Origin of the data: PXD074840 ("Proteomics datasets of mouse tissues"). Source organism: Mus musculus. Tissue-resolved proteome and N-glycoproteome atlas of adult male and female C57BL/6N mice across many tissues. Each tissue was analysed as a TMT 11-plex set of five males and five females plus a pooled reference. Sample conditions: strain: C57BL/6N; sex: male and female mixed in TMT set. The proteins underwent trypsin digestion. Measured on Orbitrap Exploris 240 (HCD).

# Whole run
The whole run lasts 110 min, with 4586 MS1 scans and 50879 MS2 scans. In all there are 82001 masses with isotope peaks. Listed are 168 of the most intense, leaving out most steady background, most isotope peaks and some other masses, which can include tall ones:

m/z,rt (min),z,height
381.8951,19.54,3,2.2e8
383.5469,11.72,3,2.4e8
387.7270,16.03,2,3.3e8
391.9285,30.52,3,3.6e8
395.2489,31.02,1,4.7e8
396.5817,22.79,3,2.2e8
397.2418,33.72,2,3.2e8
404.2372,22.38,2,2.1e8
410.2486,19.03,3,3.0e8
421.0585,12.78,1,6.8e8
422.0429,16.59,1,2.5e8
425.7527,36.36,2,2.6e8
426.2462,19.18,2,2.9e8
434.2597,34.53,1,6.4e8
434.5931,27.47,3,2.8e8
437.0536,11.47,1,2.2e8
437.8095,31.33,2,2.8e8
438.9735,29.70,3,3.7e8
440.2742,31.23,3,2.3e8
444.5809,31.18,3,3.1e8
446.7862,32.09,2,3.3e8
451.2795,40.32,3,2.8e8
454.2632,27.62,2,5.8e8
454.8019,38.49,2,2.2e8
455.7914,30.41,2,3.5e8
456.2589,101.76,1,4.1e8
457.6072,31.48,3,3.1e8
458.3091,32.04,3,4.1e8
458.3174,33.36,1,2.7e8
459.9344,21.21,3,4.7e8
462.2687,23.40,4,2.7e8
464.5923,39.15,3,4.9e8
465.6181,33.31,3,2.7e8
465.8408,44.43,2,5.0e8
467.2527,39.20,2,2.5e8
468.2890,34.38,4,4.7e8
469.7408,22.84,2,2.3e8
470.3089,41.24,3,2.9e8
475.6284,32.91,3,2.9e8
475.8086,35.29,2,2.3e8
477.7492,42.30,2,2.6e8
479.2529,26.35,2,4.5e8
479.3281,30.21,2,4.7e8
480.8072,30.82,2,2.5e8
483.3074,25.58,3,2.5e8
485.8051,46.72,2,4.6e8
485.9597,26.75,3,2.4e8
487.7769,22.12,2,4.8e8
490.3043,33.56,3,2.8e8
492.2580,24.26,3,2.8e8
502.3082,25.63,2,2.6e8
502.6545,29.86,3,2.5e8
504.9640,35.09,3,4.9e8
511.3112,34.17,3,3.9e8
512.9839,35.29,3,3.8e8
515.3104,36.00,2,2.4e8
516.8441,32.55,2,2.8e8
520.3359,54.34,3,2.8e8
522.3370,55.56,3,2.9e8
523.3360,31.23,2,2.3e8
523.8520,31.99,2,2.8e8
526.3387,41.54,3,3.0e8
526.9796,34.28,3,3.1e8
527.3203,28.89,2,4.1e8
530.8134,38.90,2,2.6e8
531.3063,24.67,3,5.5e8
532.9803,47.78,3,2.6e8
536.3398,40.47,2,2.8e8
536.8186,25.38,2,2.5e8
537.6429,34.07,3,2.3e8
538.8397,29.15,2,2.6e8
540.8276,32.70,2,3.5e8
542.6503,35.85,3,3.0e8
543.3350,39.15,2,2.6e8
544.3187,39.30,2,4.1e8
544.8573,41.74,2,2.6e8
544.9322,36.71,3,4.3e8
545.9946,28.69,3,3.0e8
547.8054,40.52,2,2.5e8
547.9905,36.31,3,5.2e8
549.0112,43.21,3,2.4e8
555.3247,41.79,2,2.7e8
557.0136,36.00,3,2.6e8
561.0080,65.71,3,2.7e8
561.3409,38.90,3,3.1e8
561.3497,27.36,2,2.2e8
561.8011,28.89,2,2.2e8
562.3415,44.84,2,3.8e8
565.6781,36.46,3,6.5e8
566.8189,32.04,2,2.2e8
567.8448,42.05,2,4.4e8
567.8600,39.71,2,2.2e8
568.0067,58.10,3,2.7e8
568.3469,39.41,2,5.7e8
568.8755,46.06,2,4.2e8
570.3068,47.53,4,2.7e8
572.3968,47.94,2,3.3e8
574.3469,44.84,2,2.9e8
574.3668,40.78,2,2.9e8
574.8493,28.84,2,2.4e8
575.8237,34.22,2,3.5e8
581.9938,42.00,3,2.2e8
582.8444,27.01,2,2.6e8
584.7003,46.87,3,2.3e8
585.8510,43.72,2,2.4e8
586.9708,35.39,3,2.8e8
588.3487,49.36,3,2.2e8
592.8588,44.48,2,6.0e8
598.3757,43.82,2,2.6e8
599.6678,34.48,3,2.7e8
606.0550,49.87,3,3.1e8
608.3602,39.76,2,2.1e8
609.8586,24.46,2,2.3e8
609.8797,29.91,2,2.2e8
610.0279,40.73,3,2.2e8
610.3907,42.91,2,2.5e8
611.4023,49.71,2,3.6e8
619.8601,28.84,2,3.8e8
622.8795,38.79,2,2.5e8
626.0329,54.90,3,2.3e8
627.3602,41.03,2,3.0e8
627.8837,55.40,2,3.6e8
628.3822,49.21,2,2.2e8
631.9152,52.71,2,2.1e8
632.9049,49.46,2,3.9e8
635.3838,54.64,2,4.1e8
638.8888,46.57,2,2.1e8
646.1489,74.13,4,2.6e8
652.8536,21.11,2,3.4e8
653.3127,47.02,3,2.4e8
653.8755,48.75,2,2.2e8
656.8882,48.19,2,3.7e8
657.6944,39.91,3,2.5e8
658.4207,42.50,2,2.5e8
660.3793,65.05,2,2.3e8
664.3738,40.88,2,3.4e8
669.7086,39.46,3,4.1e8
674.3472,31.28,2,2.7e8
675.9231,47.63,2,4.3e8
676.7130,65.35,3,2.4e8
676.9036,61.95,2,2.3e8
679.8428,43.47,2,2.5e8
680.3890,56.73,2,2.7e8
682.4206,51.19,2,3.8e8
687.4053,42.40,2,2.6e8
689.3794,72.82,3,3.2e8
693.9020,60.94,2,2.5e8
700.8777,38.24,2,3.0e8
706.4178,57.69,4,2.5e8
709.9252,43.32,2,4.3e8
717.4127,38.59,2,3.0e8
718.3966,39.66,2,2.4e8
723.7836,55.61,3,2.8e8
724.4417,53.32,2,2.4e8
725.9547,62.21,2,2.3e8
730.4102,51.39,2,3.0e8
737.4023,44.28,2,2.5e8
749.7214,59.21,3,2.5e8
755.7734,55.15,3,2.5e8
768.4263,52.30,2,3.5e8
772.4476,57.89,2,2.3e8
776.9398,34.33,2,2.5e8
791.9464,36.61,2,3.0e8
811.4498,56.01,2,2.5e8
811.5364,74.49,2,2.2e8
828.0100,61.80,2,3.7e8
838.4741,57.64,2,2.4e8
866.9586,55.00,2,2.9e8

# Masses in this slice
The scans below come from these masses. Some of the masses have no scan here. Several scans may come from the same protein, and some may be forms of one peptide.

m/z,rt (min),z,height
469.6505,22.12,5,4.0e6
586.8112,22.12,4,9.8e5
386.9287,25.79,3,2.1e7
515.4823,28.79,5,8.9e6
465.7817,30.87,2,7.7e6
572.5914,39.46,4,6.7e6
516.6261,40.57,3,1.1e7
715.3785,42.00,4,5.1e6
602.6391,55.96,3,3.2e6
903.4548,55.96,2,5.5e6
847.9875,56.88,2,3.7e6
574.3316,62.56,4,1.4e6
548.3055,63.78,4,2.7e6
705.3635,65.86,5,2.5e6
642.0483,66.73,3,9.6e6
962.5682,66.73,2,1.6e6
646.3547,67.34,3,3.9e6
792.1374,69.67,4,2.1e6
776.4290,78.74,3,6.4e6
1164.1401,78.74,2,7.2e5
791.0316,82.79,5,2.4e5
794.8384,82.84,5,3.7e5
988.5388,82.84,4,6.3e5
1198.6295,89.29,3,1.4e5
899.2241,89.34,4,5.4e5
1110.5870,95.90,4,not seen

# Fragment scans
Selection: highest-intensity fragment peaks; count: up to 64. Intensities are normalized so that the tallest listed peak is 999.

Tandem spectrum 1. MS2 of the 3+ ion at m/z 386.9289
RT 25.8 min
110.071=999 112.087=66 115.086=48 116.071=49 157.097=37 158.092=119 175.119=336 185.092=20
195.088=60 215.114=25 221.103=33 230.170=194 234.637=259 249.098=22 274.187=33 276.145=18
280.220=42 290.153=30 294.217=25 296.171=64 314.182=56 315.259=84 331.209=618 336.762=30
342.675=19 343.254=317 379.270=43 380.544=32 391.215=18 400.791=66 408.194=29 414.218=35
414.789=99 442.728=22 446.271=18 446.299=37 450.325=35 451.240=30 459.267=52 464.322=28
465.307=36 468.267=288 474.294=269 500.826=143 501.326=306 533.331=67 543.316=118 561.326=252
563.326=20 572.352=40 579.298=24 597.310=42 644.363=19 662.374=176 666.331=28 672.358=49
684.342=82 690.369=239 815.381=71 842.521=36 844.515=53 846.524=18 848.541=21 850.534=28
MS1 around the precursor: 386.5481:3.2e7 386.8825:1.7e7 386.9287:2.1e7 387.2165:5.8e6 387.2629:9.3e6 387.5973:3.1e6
Rank 1: (+229.16)-K(+229.16)IGAVGR
ID confidence: firm
Could also be: none
From: Long-chain fatty acid transport protein 2 (Slc27a2, O35488)
Assignments: 112.087 = imm R-NH3; 158.092 = y1-NH3; 175.119 = y1; 215.114 = y2-NH3; 230.170 = cleaved tag; 294.217 = b1^2+; 314.182 = y3-NH3; 331.209 = y3; 379.270 = b3^2+; 414.789 = b4^2+; 459.267 = y5; 464.322 = b5^2+; 572.352 = y6
Probable second peptide in the scan: (+229.16)-LMSEHGVR, charge 3, m/z 386.55; its peaks: 274.187 = y2; 468.267 = y4; 474.294 = b2; 561.326 = b3; 597.310 = y5; 684.342 = y6; 690.369 = b4; 815.381 = y7

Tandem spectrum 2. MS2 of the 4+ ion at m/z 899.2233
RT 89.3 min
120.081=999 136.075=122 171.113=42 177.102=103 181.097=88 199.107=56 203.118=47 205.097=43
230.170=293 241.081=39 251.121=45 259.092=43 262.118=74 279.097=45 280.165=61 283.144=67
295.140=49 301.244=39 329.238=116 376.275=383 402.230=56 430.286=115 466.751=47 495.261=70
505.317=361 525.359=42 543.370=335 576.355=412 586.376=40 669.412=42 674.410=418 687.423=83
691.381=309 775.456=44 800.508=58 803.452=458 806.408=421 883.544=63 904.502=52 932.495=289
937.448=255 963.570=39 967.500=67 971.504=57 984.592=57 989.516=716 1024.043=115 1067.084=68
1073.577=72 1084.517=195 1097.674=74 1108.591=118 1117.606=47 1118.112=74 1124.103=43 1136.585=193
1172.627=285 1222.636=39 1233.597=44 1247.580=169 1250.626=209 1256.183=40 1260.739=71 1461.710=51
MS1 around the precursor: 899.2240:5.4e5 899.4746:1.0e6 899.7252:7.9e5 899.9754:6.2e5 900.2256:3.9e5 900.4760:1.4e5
Rank 1: (+229.16)-VTLMEEGFNPTVIK(+229.16)DTLYFMDDAEK(+229.16)
ID confidence: firm
Could also be: none
From: Long-chain fatty acid transport protein 2 (Slc27a2, O35488)
Assignments: 120.081 = imm F; 136.075 = imm Y; 171.113 = internal PT-CO; 177.102 = internal GF-CO; 181.097 = internal PT-H2O; 199.107 = internal PT; 205.097 = internal GF; 230.170 = cleaved tag; 241.081 = internal EE-H2O; 259.092 = internal EE; 262.118 = internal FN; 280.165 = y3-NH3^2+; 301.244 = a1; 329.238 = b1; 376.275 = y1; 430.286 = b2; 505.317 = y2; 525.359 = b3-H2O; 543.370 = b3; 576.355 = y3; 586.376 = internal IK(+229.16)D; 674.410 = b4; 687.423 = internal IK(+229.16)DT; 691.381 = y4; 775.456 = a5; 803.452 = b5; 806.408 = y5; 883.544 = internal PTVIK(+229.16)D; 904.502 = a6; 932.495 = b6; 937.448 = y6; 967.500 = y12^2+; 971.504 = b7-H2O; 989.516 = b7; 1024.043 = y13^2+; 1067.084 = b15^2+; 1073.577 = y14^2+; 1084.517 = y7; 1108.591 = a8; 1117.606 = b16^2+; 1118.112 = b16^2+ isotope; 1124.103 = y15^2+; 1136.585 = b8; 1172.627 = y16^2+; 1222.636 = a9; 1233.597 = b9-NH3; 1247.580 = y8; 1250.626 = b9; 1461.710 = y10

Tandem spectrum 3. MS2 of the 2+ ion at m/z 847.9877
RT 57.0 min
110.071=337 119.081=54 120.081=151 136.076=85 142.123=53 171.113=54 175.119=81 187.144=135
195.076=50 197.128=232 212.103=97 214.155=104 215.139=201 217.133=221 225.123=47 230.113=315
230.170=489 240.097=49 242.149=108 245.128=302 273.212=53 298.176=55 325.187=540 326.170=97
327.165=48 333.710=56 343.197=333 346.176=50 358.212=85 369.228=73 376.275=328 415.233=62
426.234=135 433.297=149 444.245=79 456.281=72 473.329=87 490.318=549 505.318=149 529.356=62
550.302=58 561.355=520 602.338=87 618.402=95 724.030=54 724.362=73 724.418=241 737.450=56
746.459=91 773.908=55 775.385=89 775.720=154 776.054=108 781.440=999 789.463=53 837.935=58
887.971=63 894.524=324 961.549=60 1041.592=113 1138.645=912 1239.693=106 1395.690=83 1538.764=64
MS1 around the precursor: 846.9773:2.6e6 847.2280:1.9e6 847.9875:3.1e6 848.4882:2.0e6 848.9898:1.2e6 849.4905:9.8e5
Rank 1: ITQLTPFIGYAGGK(+229.16)
ID confidence: firm
Could also be: none
From: Long-chain fatty acid transport protein 2 (Slc27a2, O35488)
Assignments: 120.081 = imm F; 136.076 = imm Y; 171.113 = internal IG; 187.144 = a2; 197.128 = b2-H2O; 212.103 = internal TQ-H2O; 214.155 = internal QL-CO; 215.139 = b2; 217.133 = internal PF-CO; 230.113 = internal TQ; 230.170 = cleaved tag; 242.149 = internal QL; 245.128 = internal PF; 325.187 = b3-H2O; 326.170 = b3-NH3; 343.197 = b3; 346.176 = internal TPF; 358.212 = internal PFI; 376.275 = y1; 415.233 = internal PFIG; 433.297 = y2; 444.245 = internal TQLT; 456.281 = b4; 490.318 = y3; 561.355 = y4; 724.418 = y5; 781.440 = y6; 894.524 = y7; 1041.592 = y8; 1138.645 = y9; 1239.693 = y10

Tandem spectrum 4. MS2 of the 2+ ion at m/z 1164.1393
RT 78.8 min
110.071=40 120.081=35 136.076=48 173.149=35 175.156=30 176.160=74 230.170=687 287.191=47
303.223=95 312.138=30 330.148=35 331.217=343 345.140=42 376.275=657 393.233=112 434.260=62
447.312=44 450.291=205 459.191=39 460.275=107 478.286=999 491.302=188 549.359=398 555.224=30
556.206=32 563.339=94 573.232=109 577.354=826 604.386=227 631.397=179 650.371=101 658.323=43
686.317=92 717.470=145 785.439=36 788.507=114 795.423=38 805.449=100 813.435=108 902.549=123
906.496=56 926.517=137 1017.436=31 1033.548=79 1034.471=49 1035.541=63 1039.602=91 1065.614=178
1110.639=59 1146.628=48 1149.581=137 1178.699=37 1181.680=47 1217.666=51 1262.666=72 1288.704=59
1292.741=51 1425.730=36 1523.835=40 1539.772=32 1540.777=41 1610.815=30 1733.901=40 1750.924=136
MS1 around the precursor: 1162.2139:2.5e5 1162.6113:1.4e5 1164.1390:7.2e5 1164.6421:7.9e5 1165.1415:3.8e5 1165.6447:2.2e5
Rank 1: (+229.16)-TFVPMTENIYNAIIDK(+229.16)
ID confidence: firm
Could also be: none
From: Long-chain fatty acid transport protein 2 (Slc27a2, O35488)
Assignments: 120.081 = imm F; 136.076 = imm Y; 230.170 = cleaved tag; 303.223 = a1; 312.138 = internal PMT-H2O; 330.148 = internal PMT; 331.217 = b1; 345.140 = internal TEN; 376.275 = y1; 450.291 = a2; 459.191 = internal PMTE; 460.275 = b2-H2O; 478.286 = b2; 491.302 = y2; 549.359 = a3; 573.232 = internal PMTEN; 577.354 = b3; 604.386 = y3; 686.317 = internal PMTENI; 717.470 = y4; 788.507 = y5; 805.449 = b5; 902.549 = y6; 906.496 = b6; 1035.541 = b7; 1065.614 = y7; 1149.581 = b8; 1178.699 = y8; 1262.666 = b9; 1292.741 = y9; 1425.730 = b10; 1539.772 = b11; 1540.777 = b11 isotope; 1610.815 = b12; 1733.901 = y13-NH3; 1750.924 = y13

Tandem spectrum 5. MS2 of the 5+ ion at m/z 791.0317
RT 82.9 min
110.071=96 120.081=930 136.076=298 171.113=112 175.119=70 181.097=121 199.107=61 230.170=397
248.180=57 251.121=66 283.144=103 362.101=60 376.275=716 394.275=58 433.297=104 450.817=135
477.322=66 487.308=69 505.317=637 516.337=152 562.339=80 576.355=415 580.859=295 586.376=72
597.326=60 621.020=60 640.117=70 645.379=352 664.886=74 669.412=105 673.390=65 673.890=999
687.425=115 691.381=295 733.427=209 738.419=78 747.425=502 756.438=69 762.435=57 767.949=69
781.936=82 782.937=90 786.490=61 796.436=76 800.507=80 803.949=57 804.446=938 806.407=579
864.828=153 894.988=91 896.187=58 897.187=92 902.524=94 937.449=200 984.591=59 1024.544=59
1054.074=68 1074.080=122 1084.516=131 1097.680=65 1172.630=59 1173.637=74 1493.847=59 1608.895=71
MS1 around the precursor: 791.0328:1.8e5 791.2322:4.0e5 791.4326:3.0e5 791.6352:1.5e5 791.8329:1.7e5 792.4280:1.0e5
Against scan 2, this peptide measures about 357.26 Da heavier. Shared peaks include that scan's y1, y2, y3, y4, y5, y6, y7 and y16^2+. Shifted by that mass: scan 2's b8 to 1493.847 (b9 here).
Rank 1: (+229.16)-K(+229.16)VTLMEEGFNPTVIK(+229.16)DTLYFMDDAEK(+229.16)
ID confidence: firm
Could also be: none
From: Long-chain fatty acid transport protein 2 (Slc27a2, O35488)
Assignments: 120.081 = imm F; 136.076 = imm Y; 171.113 = internal PT-CO; 181.097 = internal PT-H2O; 199.107 = internal PT; 230.170 = cleaved tag; 362.101 = internal MDD; 376.275 = y1; 394.275 = b3^2+; 450.817 = b4^2+; 487.308 = y2-H2O; 505.317 = y2; 516.337 = b5^2+; 576.355 = y3; 580.859 = b6^2+; 586.376 = internal IK(+229.16)D; 645.379 = b7^2+; 664.886 = b8-H2O^2+; 673.890 = b8^2+; 687.425 = internal IK(+229.16)DT; 691.381 = y4; 738.419 = b9-H2O^2+; 747.425 = b9^2+; 804.446 = b10^2+; 806.407 = y5; 894.988 = b12-NH3^2+; 937.449 = y6; 1084.516 = y7; 1172.630 = y16^2+; 1493.847 = b9

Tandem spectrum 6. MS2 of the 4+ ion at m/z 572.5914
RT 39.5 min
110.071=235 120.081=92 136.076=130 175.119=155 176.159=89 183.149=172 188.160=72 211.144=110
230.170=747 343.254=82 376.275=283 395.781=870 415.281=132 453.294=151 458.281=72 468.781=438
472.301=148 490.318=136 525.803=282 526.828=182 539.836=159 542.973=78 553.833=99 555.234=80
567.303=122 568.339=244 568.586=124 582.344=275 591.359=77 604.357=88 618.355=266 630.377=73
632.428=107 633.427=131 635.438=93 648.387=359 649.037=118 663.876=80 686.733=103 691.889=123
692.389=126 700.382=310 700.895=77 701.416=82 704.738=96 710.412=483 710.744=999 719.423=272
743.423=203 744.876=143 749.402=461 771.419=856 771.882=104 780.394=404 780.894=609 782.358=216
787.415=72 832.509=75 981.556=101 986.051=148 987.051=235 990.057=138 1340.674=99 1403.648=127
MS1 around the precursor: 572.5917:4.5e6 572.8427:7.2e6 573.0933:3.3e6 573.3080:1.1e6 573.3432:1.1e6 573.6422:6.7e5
Rank 1: (+229.16)-IK(+229.16)ENYEFN(+0.98)GK(+229.16)K(+229.16)
ID confidence: firm
Could also be: none
From: Long-chain fatty acid transport protein 2 (Slc27a2, O35488)
Assignments: 120.081 = imm F; 136.076 = imm Y; 230.170 = cleaved tag; 343.254 = b1; 376.275 = y1; 395.781 = y3^2+; 415.281 = b3^2+; 453.294 = y4^2+; 472.301 = b4^2+; 526.828 = y5^2+; 553.833 = b5^2+; 568.339 = precursor-NH3^4+; 568.586 = precursor-NH3^4+ isotope; 582.344 = y6-H2O^2+; 618.355 = b6^2+; 649.037 = y10^3+; 663.876 = y7-H2O^2+; 691.889 = b7^2+; 692.389 = b7^2+ isotope; 749.402 = b8^2+

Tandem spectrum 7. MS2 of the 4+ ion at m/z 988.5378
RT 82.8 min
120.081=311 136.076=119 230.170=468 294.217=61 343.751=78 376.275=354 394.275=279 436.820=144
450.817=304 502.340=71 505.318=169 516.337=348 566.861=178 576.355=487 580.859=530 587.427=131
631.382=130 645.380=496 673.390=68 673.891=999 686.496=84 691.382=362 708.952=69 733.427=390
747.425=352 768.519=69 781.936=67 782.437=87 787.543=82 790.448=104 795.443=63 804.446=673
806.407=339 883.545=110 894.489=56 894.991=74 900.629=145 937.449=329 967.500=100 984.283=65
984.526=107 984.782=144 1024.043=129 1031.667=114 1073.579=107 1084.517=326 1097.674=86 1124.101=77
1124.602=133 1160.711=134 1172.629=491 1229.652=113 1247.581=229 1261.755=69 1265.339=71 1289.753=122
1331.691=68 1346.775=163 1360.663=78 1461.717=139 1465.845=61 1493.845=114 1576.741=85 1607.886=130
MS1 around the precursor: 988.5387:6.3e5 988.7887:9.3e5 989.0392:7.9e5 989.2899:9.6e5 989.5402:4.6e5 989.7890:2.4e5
Same neutral mass as scan 5, at another charge and at about the same time. Recurring here: scan 5's y1, y2, y3, y4, y5, y6, y7 and y16^2+.
Rank 1: (+229.16)-K(+229.16)VTLMEEGFNPTVIK(+229.16)DTLYFMDDAEK(+229.16)
ID confidence: firm
Could also be: none
From: Long-chain fatty acid transport protein 2 (Slc27a2, O35488)
Assignments: 120.081 = imm F; 136.076 = imm Y; 230.170 = cleaved tag; 294.217 = b1^2+; 343.751 = b2^2+; 376.275 = y1; 394.275 = b3^2+; 450.817 = b4^2+; 505.318 = y2; 516.337 = b5^2+; 576.355 = y3; 580.859 = b6^2+; 587.427 = b1; 645.380 = b7^2+; 673.891 = b8^2+; 686.496 = b2; 691.382 = y4; 747.425 = b9^2+; 768.519 = internal PTVIK(+229.16); 787.543 = b3; 795.443 = b10-H2O^2+; 804.446 = b10^2+; 806.407 = y5; 883.545 = internal PTVIK(+229.16)D; 894.489 = b12-H2O^2+; 894.991 = b12-NH3^2+; 900.629 = b4; 937.449 = y6; 967.500 = y12^2+; 984.283 = precursor-NH3^4+; 984.526 = precursor-NH3^4+ isotope; 984.782 = precursor-NH3^4+ 2nd isotope; 1024.043 = y13^2+; 1031.667 = b5; 1073.579 = y14^2+; 1084.517 = y7; 1124.101 = y15^2+; 1124.602 = y15^2+ isotope; 1160.711 = b6; 1172.629 = y16^2+; 1229.652 = y17^2+; 1247.581 = y8; 1261.755 = a7; 1289.753 = b7; 1331.691 = y19^2+; 1346.775 = b8; 1360.663 = y9; 1461.717 = y10; 1465.845 = a9; 1493.845 = b9; 1576.741 = y11; 1607.886 = b10

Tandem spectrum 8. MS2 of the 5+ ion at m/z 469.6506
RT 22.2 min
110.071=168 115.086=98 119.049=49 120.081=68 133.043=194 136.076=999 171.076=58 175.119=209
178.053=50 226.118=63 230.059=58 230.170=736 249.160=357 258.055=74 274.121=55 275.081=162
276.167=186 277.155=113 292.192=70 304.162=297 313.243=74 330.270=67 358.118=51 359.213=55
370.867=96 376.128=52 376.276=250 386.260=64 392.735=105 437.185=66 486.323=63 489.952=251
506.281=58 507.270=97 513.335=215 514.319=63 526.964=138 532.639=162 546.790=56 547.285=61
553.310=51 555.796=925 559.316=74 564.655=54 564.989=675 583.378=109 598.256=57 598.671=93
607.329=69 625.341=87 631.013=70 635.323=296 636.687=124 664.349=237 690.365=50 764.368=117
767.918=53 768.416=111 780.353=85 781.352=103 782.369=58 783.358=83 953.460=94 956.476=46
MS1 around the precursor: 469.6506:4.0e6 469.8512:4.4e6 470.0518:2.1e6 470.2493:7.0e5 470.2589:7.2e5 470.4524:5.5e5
Rank 1: YLC(+57.02)NTPQK(+229.16)PNDRDHK(+229.16)
ID confidence: firm
Could also be: none
From: Long-chain fatty acid transport protein 2 (Slc27a2, O35488)
Assignments: 110.071 = imm H; 133.043 = imm C(cam); 136.076 = imm Y; 226.118 = internal PQ; 230.170 = cleaved tag; 249.160 = a2; 274.121 = internal LC(+57.02); 275.081 = internal C(+57.02)N; 277.155 = b2; 358.118 = internal C(+57.02)NT-H2O; 370.867 = y7^3+; 376.128 = internal C(+57.02)NT; 376.276 = y1; 392.735 = y4^2+; 437.185 = b3; 486.323 = internal QK(+229.16); 489.952 = y8^3+; 507.270 = y6^2+; 513.335 = y2; 532.639 = y9^3+; 546.790 = y7-H2O^2+; 547.285 = y7-NH3^2+; 555.796 = y7^2+; 564.989 = y10^3+; 583.378 = internal PQK(+229.16); 598.256 = internal PNDRD; 598.671 = y11^3+; 636.687 = y12^3+

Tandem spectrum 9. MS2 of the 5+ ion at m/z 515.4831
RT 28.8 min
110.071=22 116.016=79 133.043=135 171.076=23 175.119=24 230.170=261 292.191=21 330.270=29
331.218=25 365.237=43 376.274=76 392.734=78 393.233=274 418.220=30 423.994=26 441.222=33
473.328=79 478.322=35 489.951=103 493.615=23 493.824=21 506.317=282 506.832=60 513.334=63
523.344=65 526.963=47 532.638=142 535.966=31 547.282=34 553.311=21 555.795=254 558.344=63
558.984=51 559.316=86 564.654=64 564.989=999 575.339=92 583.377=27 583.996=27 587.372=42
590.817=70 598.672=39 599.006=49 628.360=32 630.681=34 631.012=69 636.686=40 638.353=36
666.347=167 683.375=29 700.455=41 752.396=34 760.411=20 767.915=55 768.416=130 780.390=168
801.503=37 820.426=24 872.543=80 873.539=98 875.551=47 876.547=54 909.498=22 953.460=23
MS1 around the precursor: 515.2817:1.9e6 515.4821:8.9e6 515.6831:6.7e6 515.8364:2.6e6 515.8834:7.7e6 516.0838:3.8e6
Compared with scan 8, this peptide measures about 229.16 Da heavier. Recurring here: scan 8's y2, y4^2+, y7^2+, y8^3+, y9^3+, y10^3+, y11^3+ and y12^3+. Shifted by that mass: scan 8's b2 to 506.317, b3 to 666.347.
Rank 1: (+229.16)-YLC(+57.02)NTPQK(+229.16)PNDRDHK(+229.16)
ID confidence: firm
Could also be: none
From: Long-chain fatty acid transport protein 2 (Slc27a2, O35488)
Assignments: 110.071 = imm H; 133.043 = imm C(cam); 230.170 = cleaved tag; 365.237 = a1; 376.274 = y1; 392.734 = y4^2+; 393.233 = b1; 478.322 = a2; 489.951 = y8^3+; 506.317 = b2; 513.334 = y2; 532.638 = y9^3+; 547.282 = y7-NH3^2+; 555.795 = y7^2+; 564.989 = y10^3+; 583.377 = internal PQK(+229.16); 598.672 = y11^3+; 599.006 = y11^3+ isotope; 628.360 = y3; 636.686 = y12^3+; 638.353 = a3; 666.347 = b3; 752.396 = a4; 780.390 = b4; 909.498 = internal PQK(+229.16)PND

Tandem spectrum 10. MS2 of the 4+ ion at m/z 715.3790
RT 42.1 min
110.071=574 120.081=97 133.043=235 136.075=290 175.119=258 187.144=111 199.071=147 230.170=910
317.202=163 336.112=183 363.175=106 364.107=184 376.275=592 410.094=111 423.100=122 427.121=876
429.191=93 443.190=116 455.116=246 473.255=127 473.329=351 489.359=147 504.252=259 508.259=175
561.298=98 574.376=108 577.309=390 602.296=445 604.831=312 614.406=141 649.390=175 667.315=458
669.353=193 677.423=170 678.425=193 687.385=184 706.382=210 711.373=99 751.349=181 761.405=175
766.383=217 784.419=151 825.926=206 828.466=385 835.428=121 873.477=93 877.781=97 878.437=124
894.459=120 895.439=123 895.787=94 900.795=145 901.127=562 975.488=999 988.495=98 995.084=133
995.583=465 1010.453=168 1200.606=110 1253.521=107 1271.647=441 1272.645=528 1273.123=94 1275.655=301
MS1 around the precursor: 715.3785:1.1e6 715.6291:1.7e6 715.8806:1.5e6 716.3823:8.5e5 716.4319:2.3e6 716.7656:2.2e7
Rank 1: (+229.16)-YDVEK(+229.16)DEPVRDANGYC(+57.02)IK(+229.16)
ID confidence: good
Could also be: none
From: Long-chain fatty acid transport protein 2 (Slc27a2, O35488)
Assignments: 133.043 = imm C(cam); 136.075 = imm Y; 230.170 = cleaved tag; 376.275 = y1; 489.359 = y2; 508.259 = b2; 604.831 = b6^2+; 649.390 = y3; 669.353 = b7^2+; 761.405 = y11^2+; 784.419 = y16^3+; 825.926 = y12^2+; 894.459 = b11-NH3^2+

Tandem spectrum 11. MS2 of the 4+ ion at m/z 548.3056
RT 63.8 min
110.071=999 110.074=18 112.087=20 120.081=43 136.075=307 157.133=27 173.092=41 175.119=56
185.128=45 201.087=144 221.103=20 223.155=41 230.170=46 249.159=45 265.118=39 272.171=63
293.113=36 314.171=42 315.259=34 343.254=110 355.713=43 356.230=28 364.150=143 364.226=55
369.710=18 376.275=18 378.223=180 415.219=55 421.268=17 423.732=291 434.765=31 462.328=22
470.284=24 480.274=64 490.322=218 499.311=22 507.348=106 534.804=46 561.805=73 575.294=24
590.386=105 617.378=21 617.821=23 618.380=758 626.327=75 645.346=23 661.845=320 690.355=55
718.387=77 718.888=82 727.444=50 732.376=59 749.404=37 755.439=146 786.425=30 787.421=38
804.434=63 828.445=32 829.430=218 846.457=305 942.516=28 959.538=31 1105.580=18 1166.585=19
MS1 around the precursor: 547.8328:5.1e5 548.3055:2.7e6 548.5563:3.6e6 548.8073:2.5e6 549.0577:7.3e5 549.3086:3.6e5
Rank 1: (+229.16)-LFQHIAEYLPSYARPR
ID confidence: firm
Could also be: none
From: Long-chain fatty acid transport protein 2 (Slc27a2, O35488)
Assignments: 110.071 = imm H; 112.087 = imm R-NH3; 120.081 = imm F; 136.075 = imm Y; 157.133 = internal IA-CO; 173.092 = internal AE-CO; 175.119 = y1; 185.128 = internal IA; 201.087 = internal AE; 230.170 = cleaved tag; 265.118 = internal EY-CO; 272.171 = y2; 293.113 = internal EY; 314.171 = internal IAE; 315.259 = a1; 343.254 = b1; 364.150 = internal AEY; 369.710 = b4-NH3^2+; 378.223 = b4^2+; 415.219 = y7-NH3^2+; 423.732 = y7^2+; 434.765 = b5^2+; 462.328 = a2; 470.284 = b6^2+; 480.274 = y8^2+; 490.322 = b2; 499.311 = y4; 534.804 = b7^2+; 561.805 = y9^2+; 575.294 = internal PSYAR; 590.386 = a3; 618.380 = b3; 626.327 = y10^2+; 645.346 = y5-NH3; 661.845 = y11^2+; 718.387 = y12^2+; 718.888 = y12^2+ isotope; 727.444 = a4; 732.376 = y6-NH3; 749.404 = y6; 755.439 = b4; 828.445 = y7-H2O; 829.430 = y7-NH3; 846.457 = y7; 942.516 = y8-NH3; 959.538 = y8; 1105.580 = y9-NH3

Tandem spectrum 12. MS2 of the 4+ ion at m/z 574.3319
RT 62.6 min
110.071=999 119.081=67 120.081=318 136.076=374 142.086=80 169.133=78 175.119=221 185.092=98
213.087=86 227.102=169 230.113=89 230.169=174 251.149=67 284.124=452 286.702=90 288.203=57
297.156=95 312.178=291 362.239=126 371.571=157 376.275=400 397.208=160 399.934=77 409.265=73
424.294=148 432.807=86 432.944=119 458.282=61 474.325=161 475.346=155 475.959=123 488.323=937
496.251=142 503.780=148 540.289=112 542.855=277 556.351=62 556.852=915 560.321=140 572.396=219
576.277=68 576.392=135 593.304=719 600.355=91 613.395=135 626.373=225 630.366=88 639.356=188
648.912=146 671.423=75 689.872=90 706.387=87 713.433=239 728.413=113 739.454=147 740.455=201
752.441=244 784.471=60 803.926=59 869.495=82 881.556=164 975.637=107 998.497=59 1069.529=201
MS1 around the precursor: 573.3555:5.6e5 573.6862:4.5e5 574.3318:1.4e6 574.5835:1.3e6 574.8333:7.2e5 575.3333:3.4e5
Rank 1: (+229.16)-K(+229.16)LFQHIAEYLPSYAR
ID confidence: firm
Could also be: none
From: Long-chain fatty acid transport protein 2 (Slc27a2, O35488)
Assignments: 110.071 = imm H; 120.081 = imm F; 136.076 = imm Y; 175.119 = y1; 185.092 = internal PS; 230.169 = cleaved tag; 251.149 = internal HI; 297.156 = y5^2+; 371.571 = b5^3+; 409.265 = b6^3+; 424.294 = b3^2+; 432.944 = b7^3+; 475.959 = b8^3+; 488.323 = b4^2+; 496.251 = y4; 556.852 = b5^2+; 576.277 = y5-NH3; 593.304 = y5; 600.355 = b11^3+; 613.395 = b6^2+; 648.912 = b7^2+; 706.387 = y6; 713.433 = b8^2+; 975.637 = b4; 998.497 = y8; 1069.529 = y9

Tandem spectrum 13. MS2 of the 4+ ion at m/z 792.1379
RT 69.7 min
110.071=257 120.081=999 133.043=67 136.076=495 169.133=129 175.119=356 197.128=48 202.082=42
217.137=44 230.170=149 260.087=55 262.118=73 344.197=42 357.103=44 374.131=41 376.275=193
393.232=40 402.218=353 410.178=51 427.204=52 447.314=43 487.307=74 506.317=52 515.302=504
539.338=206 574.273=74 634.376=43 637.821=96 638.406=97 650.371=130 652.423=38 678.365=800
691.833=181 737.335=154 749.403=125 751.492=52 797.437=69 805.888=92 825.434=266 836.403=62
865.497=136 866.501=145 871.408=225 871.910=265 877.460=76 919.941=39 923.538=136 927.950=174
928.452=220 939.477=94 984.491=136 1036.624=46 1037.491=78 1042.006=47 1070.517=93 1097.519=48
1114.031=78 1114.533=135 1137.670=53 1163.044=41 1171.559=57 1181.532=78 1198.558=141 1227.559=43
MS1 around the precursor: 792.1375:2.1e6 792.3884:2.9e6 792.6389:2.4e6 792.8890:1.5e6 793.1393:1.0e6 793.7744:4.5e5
Rank 1: (+229.16)-GDIYFNSGDLLMIDRENFVYFHDR
ID confidence: firm
Could also be: none
From: Long-chain fatty acid transport protein 2 (Slc27a2, O35488)
Assignments: 110.071 = imm H; 120.081 = imm F; 136.076 = imm Y; 175.119 = y1; 202.082 = internal NS; 230.170 = cleaved tag; 260.087 = internal SGD; 262.118 = internal FN; 374.131 = internal NSGD; 402.218 = b2; 410.178 = y3-NH3; 427.204 = y3; 487.307 = a3; 515.302 = b3; 574.273 = y4; 650.371 = a4; 678.365 = b4; 691.833 = y10^2+; 737.335 = y5; 797.437 = a5; 805.888 = y12^2+; 825.434 = b5; 836.403 = y6; 871.408 = y13^2+; 871.910 = y13^2+ isotope; 927.950 = y14^2+; 928.452 = y14^2+ isotope; 939.477 = b6; 984.491 = y15^2+; 1042.006 = y16^2+; 1070.517 = y17^2+; 1097.519 = y8; 1114.031 = y18^2+; 1114.533 = y18^2+ isotope; 1181.532 = b9-NH3; 1198.558 = b9
Probable second peptide in the scan: (+229.16)-YLQDAGC(+57.02)PVFLYEFQHTPSSFAK(+229.16), charge 4, m/z 791.65; its peaks: 376.275 = y1; 447.314 = y2; 506.317 = b2; 634.376 = b3; 749.403 = b4; 865.497 = y6; 877.460 = b6; 1037.491 = b7

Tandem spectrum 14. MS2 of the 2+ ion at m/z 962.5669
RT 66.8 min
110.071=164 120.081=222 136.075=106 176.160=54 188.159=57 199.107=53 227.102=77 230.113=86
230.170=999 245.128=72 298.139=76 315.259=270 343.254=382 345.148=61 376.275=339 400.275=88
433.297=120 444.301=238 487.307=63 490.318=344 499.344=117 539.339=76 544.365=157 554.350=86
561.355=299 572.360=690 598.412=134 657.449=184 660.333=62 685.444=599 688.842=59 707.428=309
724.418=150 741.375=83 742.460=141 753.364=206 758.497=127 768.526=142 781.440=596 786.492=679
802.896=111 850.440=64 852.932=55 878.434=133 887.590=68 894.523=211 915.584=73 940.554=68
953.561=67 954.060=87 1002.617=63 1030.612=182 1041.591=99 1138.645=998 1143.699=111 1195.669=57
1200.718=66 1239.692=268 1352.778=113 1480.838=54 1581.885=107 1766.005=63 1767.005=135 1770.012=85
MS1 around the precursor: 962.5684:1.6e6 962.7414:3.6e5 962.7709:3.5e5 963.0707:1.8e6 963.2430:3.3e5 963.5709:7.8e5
Against scan 3, this peptide measures about 229.16 Da heavier. The peaks in common include that scan's y3, y4, y5, y6, y7, y8, y9 and y10. Shifted by that mass: scan 3's b2 to 444.301, b3 to 572.360, b4 to 685.444.
Rank 1: (+229.16)-ITQLTPFIGYAGGK(+229.16)
ID confidence: firm
Could also be: none
From: Long-chain fatty acid transport protein 2 (Slc27a2, O35488)
Assignments: 120.081 = imm F; 136.075 = imm Y; 199.107 = internal TP; 230.113 = internal TQ; 230.170 = cleaved tag; 245.128 = internal PF; 315.259 = a1; 343.254 = b1; 376.275 = y1; 433.297 = y2; 444.301 = b2; 490.318 = y3; 544.365 = a3; 554.350 = b3-H2O; 561.355 = y4; 572.360 = b3; 657.449 = a4; 685.444 = b4; 724.418 = y5; 758.497 = a5; 781.440 = y6; 786.492 = b5; 894.523 = y7; 953.561 = precursor-H2O^2+; 954.060 = precursor-NH3^2+; 1002.617 = a7; 1030.612 = b7; 1041.591 = y8; 1138.645 = y9; 1143.699 = b8; 1200.718 = b9; 1239.692 = y10; 1352.778 = y11; 1480.838 = y12; 1581.885 = y13

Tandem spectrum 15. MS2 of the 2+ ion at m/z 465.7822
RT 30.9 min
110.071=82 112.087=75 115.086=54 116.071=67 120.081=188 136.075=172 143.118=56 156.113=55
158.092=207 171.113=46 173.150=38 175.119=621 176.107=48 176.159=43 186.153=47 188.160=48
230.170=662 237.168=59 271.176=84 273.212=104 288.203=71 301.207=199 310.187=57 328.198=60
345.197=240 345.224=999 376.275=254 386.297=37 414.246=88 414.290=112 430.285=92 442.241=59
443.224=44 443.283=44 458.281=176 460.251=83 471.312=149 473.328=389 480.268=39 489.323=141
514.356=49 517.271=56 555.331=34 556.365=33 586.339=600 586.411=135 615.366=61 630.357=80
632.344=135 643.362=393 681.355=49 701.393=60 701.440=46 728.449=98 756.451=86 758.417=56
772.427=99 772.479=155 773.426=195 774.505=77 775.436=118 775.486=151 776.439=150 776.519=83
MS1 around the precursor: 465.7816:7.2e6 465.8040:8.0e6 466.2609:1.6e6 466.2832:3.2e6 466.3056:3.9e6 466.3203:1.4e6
Rank 1: (+229.16)-ALGN(+0.98)GLR
ID confidence: firm
Could also be: none
From: Long-chain fatty acid transport protein 2 (Slc27a2, O35488) (or a close relative)
Assignments: 112.087 = imm R-NH3; 143.118 = internal LG-CO; 158.092 = y1-NH3; 171.113 = internal LG; 175.119 = y1; 230.170 = cleaved tag; 271.176 = y2-NH3; 273.212 = a1; 288.203 = y2; 301.207 = b1; 328.198 = y3-NH3; 345.224 = y3; 386.297 = a2; 414.290 = b2; 442.241 = y4-H2O; 443.224 = y4-NH3; 460.251 = y4; 471.312 = b3; 517.271 = y5; 586.339 = b4; 615.366 = a5; 630.357 = y6; 643.362 = b5; 728.449 = a6; 756.451 = b6

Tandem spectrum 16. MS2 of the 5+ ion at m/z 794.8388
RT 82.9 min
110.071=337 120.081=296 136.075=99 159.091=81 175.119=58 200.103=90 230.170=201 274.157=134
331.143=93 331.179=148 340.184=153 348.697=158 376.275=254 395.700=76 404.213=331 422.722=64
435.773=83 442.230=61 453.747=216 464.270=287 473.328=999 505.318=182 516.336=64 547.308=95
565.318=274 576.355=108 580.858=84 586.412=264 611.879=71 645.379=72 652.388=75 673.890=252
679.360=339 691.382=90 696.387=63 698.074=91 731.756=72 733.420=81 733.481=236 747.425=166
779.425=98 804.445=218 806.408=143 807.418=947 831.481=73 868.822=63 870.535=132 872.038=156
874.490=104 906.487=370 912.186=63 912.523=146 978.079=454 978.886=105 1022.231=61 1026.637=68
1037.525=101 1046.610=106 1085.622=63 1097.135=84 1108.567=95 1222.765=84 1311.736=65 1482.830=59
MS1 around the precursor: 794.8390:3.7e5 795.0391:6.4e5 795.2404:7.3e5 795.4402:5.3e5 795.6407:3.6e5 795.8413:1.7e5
Rank 1: (+229.16)-K(+229.16)VTLMEEGFNPTVIK(+229.16)DTLYFM(+15.99)DDAEK(+229.16) as its M+3 isotope
ID confidence: good
Could also be: none
From: Long-chain fatty acid transport protein 2 (Slc27a2, O35488)
Assignments: 120.081 = imm F; 136.075 = imm Y; 230.170 = cleaved tag; 376.275 = y1; 505.318 = y2; 516.336 = b5^2+; 576.355 = y3; 580.858 = b6^2+; 645.379 = b7^2+; 673.890 = b8^2+; 691.382 = y4; 747.425 = b9^2+; 804.445 = b10^2+; 806.408 = y5; 807.418 = y5 isotope

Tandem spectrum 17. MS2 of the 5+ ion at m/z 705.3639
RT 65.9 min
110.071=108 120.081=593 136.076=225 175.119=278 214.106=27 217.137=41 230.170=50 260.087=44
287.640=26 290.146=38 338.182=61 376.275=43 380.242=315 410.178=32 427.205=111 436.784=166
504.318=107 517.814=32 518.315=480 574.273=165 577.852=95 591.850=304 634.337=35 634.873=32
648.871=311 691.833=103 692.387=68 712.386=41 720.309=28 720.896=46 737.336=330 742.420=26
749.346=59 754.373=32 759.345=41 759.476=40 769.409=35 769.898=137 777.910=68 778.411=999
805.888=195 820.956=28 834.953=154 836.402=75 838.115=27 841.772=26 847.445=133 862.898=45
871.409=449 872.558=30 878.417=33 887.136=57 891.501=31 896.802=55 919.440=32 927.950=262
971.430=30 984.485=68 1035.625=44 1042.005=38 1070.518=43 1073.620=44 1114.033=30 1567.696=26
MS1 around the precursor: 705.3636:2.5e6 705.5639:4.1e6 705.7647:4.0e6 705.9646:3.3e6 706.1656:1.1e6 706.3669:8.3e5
Compared with scan 13, this peptide measures about 357.26 Da heavier. The peaks in common include that scan's y10^2+, y12^2+, y13^2+, y14^2+, y15^2+, y16^2+, y17^2+ and y18^2+. Moved by the same mass: that scan's b2 to 759.476 (b3 here), b3 to 872.558 (b4 here), b4 to 1035.625 (b5 here).
Rank 1: (+229.16)-K(+229.16)GDIYFNSGDLLMIDRENFVYFHDR
ID confidence: firm
Could also be: none
From: Long-chain fatty acid transport protein 2 (Slc27a2, O35488)
Assignments: 110.071 = imm H; 120.081 = imm F; 136.076 = imm Y; 175.119 = y1; 214.106 = y3^2+; 230.170 = cleaved tag; 260.087 = internal SGD; 287.640 = y4^2+; 290.146 = y2; 380.242 = b3^2+; 410.178 = y3-NH3; 427.205 = y3; 436.784 = b4^2+; 518.315 = b5^2+; 574.273 = y4; 591.850 = b6^2+; 648.871 = b7^2+; 691.833 = y10^2+; 692.387 = b8^2+; 712.386 = b9-NH3^2+; 720.309 = y5-NH3; 720.896 = b9^2+; 737.336 = y5; 749.346 = y11^2+; 759.476 = b3; 769.409 = b10-H2O^2+; 769.898 = b10-NH3^2+; 778.411 = b10^2+; 805.888 = y12^2+; 834.953 = b11^2+; 836.402 = y6; 847.445 = b18^3+; 862.898 = y13-NH3^2+; 871.409 = y13^2+; 872.558 = b4; 891.501 = b12^2+; 919.440 = y14-NH3^2+; 927.950 = y14^2+; 984.485 = y15^2+; 1035.625 = b5; 1042.005 = y16^2+; 1070.518 = y17^2+; 1114.033 = y18^2+

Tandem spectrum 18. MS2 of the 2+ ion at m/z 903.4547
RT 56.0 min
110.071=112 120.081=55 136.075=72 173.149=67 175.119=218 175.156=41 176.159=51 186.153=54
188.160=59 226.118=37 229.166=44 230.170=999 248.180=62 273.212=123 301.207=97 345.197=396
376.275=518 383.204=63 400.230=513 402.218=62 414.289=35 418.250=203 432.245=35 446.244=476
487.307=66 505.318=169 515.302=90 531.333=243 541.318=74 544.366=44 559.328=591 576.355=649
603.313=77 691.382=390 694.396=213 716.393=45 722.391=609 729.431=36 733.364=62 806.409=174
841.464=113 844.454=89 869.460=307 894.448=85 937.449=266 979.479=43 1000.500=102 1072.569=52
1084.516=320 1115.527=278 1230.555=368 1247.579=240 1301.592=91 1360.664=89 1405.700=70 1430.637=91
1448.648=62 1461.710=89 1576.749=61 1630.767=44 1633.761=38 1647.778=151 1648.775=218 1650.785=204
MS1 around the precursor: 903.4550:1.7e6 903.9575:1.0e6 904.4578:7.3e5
Compared with scan 2, this peptide measures about 1787.97 Da lighter. Recurring here: that scan's y2, y3, y4, y5, y6, y7, y8 and y10.
Rank 1: (+229.16)-DTLYFMDDAEK(+229.16)
ID confidence: firm
Could also be: none
From: Long-chain fatty acid transport protein 2 (Slc27a2, O35488)
Assignments: 120.081 = imm F; 136.075 = imm Y; 230.170 = cleaved tag; 345.197 = b1; 376.275 = y1; 418.250 = a2; 446.244 = b2; 487.307 = y2-H2O; 505.318 = y2; 531.333 = a3; 541.318 = b3-H2O; 559.328 = b3; 576.355 = y3; 691.382 = y4; 694.396 = a4; 722.391 = b4; 806.409 = y5; 841.464 = a5; 869.460 = b5; 894.448 = precursor-H2O^2+; 937.449 = y6; 1000.500 = b6; 1084.516 = y7; 1115.527 = b7; 1230.555 = b8; 1247.579 = y8; 1301.592 = b9; 1360.664 = y9; 1430.637 = b10; 1461.710 = y10

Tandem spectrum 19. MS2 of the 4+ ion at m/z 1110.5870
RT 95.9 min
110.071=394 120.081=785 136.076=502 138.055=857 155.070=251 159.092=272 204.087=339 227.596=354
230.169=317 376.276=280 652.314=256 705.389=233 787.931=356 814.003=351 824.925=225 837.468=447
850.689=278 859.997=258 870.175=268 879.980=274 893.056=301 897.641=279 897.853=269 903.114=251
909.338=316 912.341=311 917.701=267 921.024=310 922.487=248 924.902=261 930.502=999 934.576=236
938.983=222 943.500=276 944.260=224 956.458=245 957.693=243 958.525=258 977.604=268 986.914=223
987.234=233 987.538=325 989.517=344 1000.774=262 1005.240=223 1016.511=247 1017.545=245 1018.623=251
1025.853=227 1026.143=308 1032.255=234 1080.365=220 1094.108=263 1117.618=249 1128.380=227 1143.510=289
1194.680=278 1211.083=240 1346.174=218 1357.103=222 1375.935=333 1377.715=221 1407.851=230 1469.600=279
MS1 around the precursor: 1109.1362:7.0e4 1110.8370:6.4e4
Rank 1: (+229.16)-WK(+229.16)GENVATTEVADIVGLVDFVEEVNVYGVPVPGHEGR
ID confidence: tentative
Could also be: none
From: Long-chain fatty acid transport protein 2 (Slc27a2, O35488), if the peptide is right
Assignments: 110.071 = imm H; 120.081 = imm F; 136.076 = imm Y; 159.092 = imm W; 230.169 = cleaved tag; 652.314 = y6; 787.931 = b10^2+; 837.468 = b11^2+; 930.502 = b13^2+

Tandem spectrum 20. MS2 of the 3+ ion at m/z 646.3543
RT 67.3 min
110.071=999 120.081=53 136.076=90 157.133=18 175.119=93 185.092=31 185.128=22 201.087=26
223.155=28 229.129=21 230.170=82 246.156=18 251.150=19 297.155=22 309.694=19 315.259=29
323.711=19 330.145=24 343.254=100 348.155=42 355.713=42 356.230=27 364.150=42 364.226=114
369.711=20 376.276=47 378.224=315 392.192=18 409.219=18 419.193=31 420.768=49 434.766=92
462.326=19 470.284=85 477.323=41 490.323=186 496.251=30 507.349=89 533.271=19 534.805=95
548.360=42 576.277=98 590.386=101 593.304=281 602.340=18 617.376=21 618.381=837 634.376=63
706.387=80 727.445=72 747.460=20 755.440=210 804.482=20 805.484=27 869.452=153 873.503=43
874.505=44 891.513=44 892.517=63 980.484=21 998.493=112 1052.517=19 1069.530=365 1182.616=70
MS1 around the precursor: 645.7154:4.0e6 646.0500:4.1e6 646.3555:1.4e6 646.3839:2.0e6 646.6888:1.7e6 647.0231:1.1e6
Against scan 11, the neutral mass is about 253.15 Da lighter. Shared peaks include that scan's b2, b3, b4, b4^2+, b5^2+, b6^2+, b7^2+ and y1. Shifted by that mass, divided by the ion's charge: that scan's y4 to 246.156 (y2 here), y6 to 496.251 (y4 here), y7 to 593.304 (y5 here), y7^2+ to 297.155 (y5^2+ here), y8 to 706.387 (y6 here).
Rank 1: (+229.16)-LFQHIAEYLPSYAR
ID confidence: firm
Could also be: none
From: Long-chain fatty acid transport protein 2 (Slc27a2, O35488)
Assignments: 110.071 = imm H; 120.081 = imm F; 136.076 = imm Y; 157.133 = internal IA-CO; 175.119 = y1; 185.092 = internal PS; 185.128 = internal IA; 201.087 = internal AE; 223.155 = internal HI-CO; 229.129 = y2-NH3; 230.170 = cleaved tag; 246.156 = y2; 251.150 = internal HI; 297.155 = y5^2+; 315.259 = a1; 330.145 = internal PSY-H2O; 343.254 = b1; 348.155 = internal PSY; 364.150 = internal AEY; 369.711 = b4-NH3^2+; 378.224 = b4^2+; 392.192 = y3-NH3; 409.219 = y3; 419.193 = internal PSYA; 434.766 = b5^2+; 462.326 = a2; 470.284 = b6^2+; 490.323 = b2; 496.251 = y4; 534.805 = b7^2+; 576.277 = y5-NH3; 590.386 = a3; 593.304 = y5; 618.381 = b3; 706.387 = y6; 727.445 = a4; 755.440 = b4; 869.452 = y7; 980.484 = y8-H2O; 998.493 = y8; 1069.530 = y9; 1182.616 = y10

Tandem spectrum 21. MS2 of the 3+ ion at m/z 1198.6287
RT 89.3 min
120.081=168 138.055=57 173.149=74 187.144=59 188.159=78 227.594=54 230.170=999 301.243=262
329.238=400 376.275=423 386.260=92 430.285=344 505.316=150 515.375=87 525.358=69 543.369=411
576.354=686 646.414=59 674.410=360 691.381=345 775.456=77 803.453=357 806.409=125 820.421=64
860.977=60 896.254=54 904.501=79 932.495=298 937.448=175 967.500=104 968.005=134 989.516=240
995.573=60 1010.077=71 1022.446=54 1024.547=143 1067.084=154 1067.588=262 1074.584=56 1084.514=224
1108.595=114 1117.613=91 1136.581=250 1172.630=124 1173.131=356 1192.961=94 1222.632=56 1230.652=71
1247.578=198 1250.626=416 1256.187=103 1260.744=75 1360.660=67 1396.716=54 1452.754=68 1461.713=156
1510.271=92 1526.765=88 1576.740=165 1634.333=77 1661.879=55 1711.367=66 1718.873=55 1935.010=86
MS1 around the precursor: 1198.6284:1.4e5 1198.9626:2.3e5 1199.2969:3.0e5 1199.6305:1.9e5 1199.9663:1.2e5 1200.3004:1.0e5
Same neutral mass as scan 2, in a different charge state and at about the same time. Shared peaks include scan 2's y4, y5, y6, y7, y8, y10, y12^2+ and y16^2+.
Rank 1: (+229.16)-VTLMEEGFNPTVIK(+229.16)DTLYFMDDAEK(+229.16)
ID confidence: firm
Could also be: none
From: Long-chain fatty acid transport protein 2 (Slc27a2, O35488)
Assignments: 120.081 = imm F; 230.170 = cleaved tag; 301.243 = a1; 329.238 = b1; 376.275 = y1; 430.285 = b2; 505.316 = y2; 515.375 = a3; 525.358 = b3-H2O; 543.369 = b3; 576.354 = y3; 646.414 = a4; 674.410 = b4; 691.381 = y4; 775.456 = a5; 803.453 = b5; 806.409 = y5; 904.501 = a6; 932.495 = b6; 937.448 = y6; 967.500 = y12^2+; 968.005 = y12^2+ isotope; 989.516 = b7; 1067.084 = b15^2+; 1067.588 = b15^2+ isotope; 1084.514 = y7; 1108.595 = b16-H2O^2+; 1117.613 = b16^2+; 1136.581 = b8; 1172.630 = y16^2+; 1192.961 = precursor-NH3^3+; 1222.632 = a9; 1247.578 = y8; 1250.626 = b9; 1360.660 = y9; 1461.713 = y10; 1576.740 = y11

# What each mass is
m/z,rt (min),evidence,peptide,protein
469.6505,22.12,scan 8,YLC(+57.02)NTPQK(+229.16)PNDRDHK(+229.16),Slc27a2
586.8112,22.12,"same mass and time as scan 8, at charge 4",YLC(+57.02)NTPQK(+229.16)PNDRDHK(+229.16),Slc27a2
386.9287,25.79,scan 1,(+229.16)-K(+229.16)IGAVGR,Slc27a2
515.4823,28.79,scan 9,(+229.16)-YLC(+57.02)NTPQK(+229.16)PNDRDHK(+229.16),Slc27a2
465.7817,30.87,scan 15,(+229.16)-ALGN(+0.98)GLR,Slc27a2 (or a close relative)
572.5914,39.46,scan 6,(+229.16)-IK(+229.16)ENYEFN(+0.98)GK(+229.16)K(+229.16),Slc27a2
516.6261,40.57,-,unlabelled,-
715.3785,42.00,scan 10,(+229.16)-YDVEK(+229.16)DEPVRDANGYC(+57.02)IK(+229.16),Slc27a2
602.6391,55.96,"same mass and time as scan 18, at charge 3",(+229.16)-DTLYFMDDAEK(+229.16),Slc27a2
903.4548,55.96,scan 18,(+229.16)-DTLYFMDDAEK(+229.16),Slc27a2
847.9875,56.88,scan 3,ITQLTPFIGYAGGK(+229.16),Slc27a2
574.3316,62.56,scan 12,(+229.16)-K(+229.16)LFQHIAEYLPSYAR,Slc27a2
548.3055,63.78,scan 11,(+229.16)-LFQHIAEYLPSYARPR,Slc27a2
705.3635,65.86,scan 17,(+229.16)-K(+229.16)GDIYFNSGDLLMIDRENFVYFHDR,Slc27a2
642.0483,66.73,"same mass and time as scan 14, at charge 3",(+229.16)-ITQLTPFIGYAGGK(+229.16),Slc27a2
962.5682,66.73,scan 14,(+229.16)-ITQLTPFIGYAGGK(+229.16),Slc27a2
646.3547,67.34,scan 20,(+229.16)-LFQHIAEYLPSYAR,Slc27a2
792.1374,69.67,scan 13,(+229.16)-GDIYFNSGDLLMIDRENFVYFHDR,Slc27a2
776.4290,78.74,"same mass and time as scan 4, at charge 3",(+229.16)-TFVPMTENIYNAIIDK(+229.16),Slc27a2
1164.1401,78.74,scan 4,(+229.16)-TFVPMTENIYNAIIDK(+229.16),Slc27a2
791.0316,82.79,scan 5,(+229.16)-K(+229.16)VTLMEEGFNPTVIK(+229.16)DTLYFMDDAEK(+229.16),Slc27a2
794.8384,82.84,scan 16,(+229.16)-K(+229.16)VTLMEEGFNPTVIK(+229.16)DTLYFM(+15.99)DDAEK(+229.16) as its M+3 isotope,Slc27a2
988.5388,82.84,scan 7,(+229.16)-K(+229.16)VTLMEEGFNPTVIK(+229.16)DTLYFMDDAEK(+229.16),Slc27a2
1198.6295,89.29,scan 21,(+229.16)-VTLMEEGFNPTVIK(+229.16)DTLYFMDDAEK(+229.16),Slc27a2
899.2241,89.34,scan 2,(+229.16)-VTLMEEGFNPTVIK(+229.16)DTLYFMDDAEK(+229.16),Slc27a2
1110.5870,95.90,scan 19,(+229.16)-WK(+229.16)GENVATTEVADIVGLVDFVEEVNVYGVPVPGHEGR (uncertain),"Slc27a2, if the peptide is right"

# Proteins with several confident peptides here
- Scans 1, 2, 3, 4, 5, 6, 7, 8, 9, 10, 11, 12, 13, 14, 15, 16, 17, 18, 20 and 21: 15 peptides of Long-chain fatty acid transport protein 2 (Slc27a2, O35488). These scans cover residues 318-332, 336-342, 377-383, 399-416, 429-442, 456-480, 531-557 and 575-616 of its 620 residues. 1 of the peptides could also come from a close relative. Scan 19 may belong here too.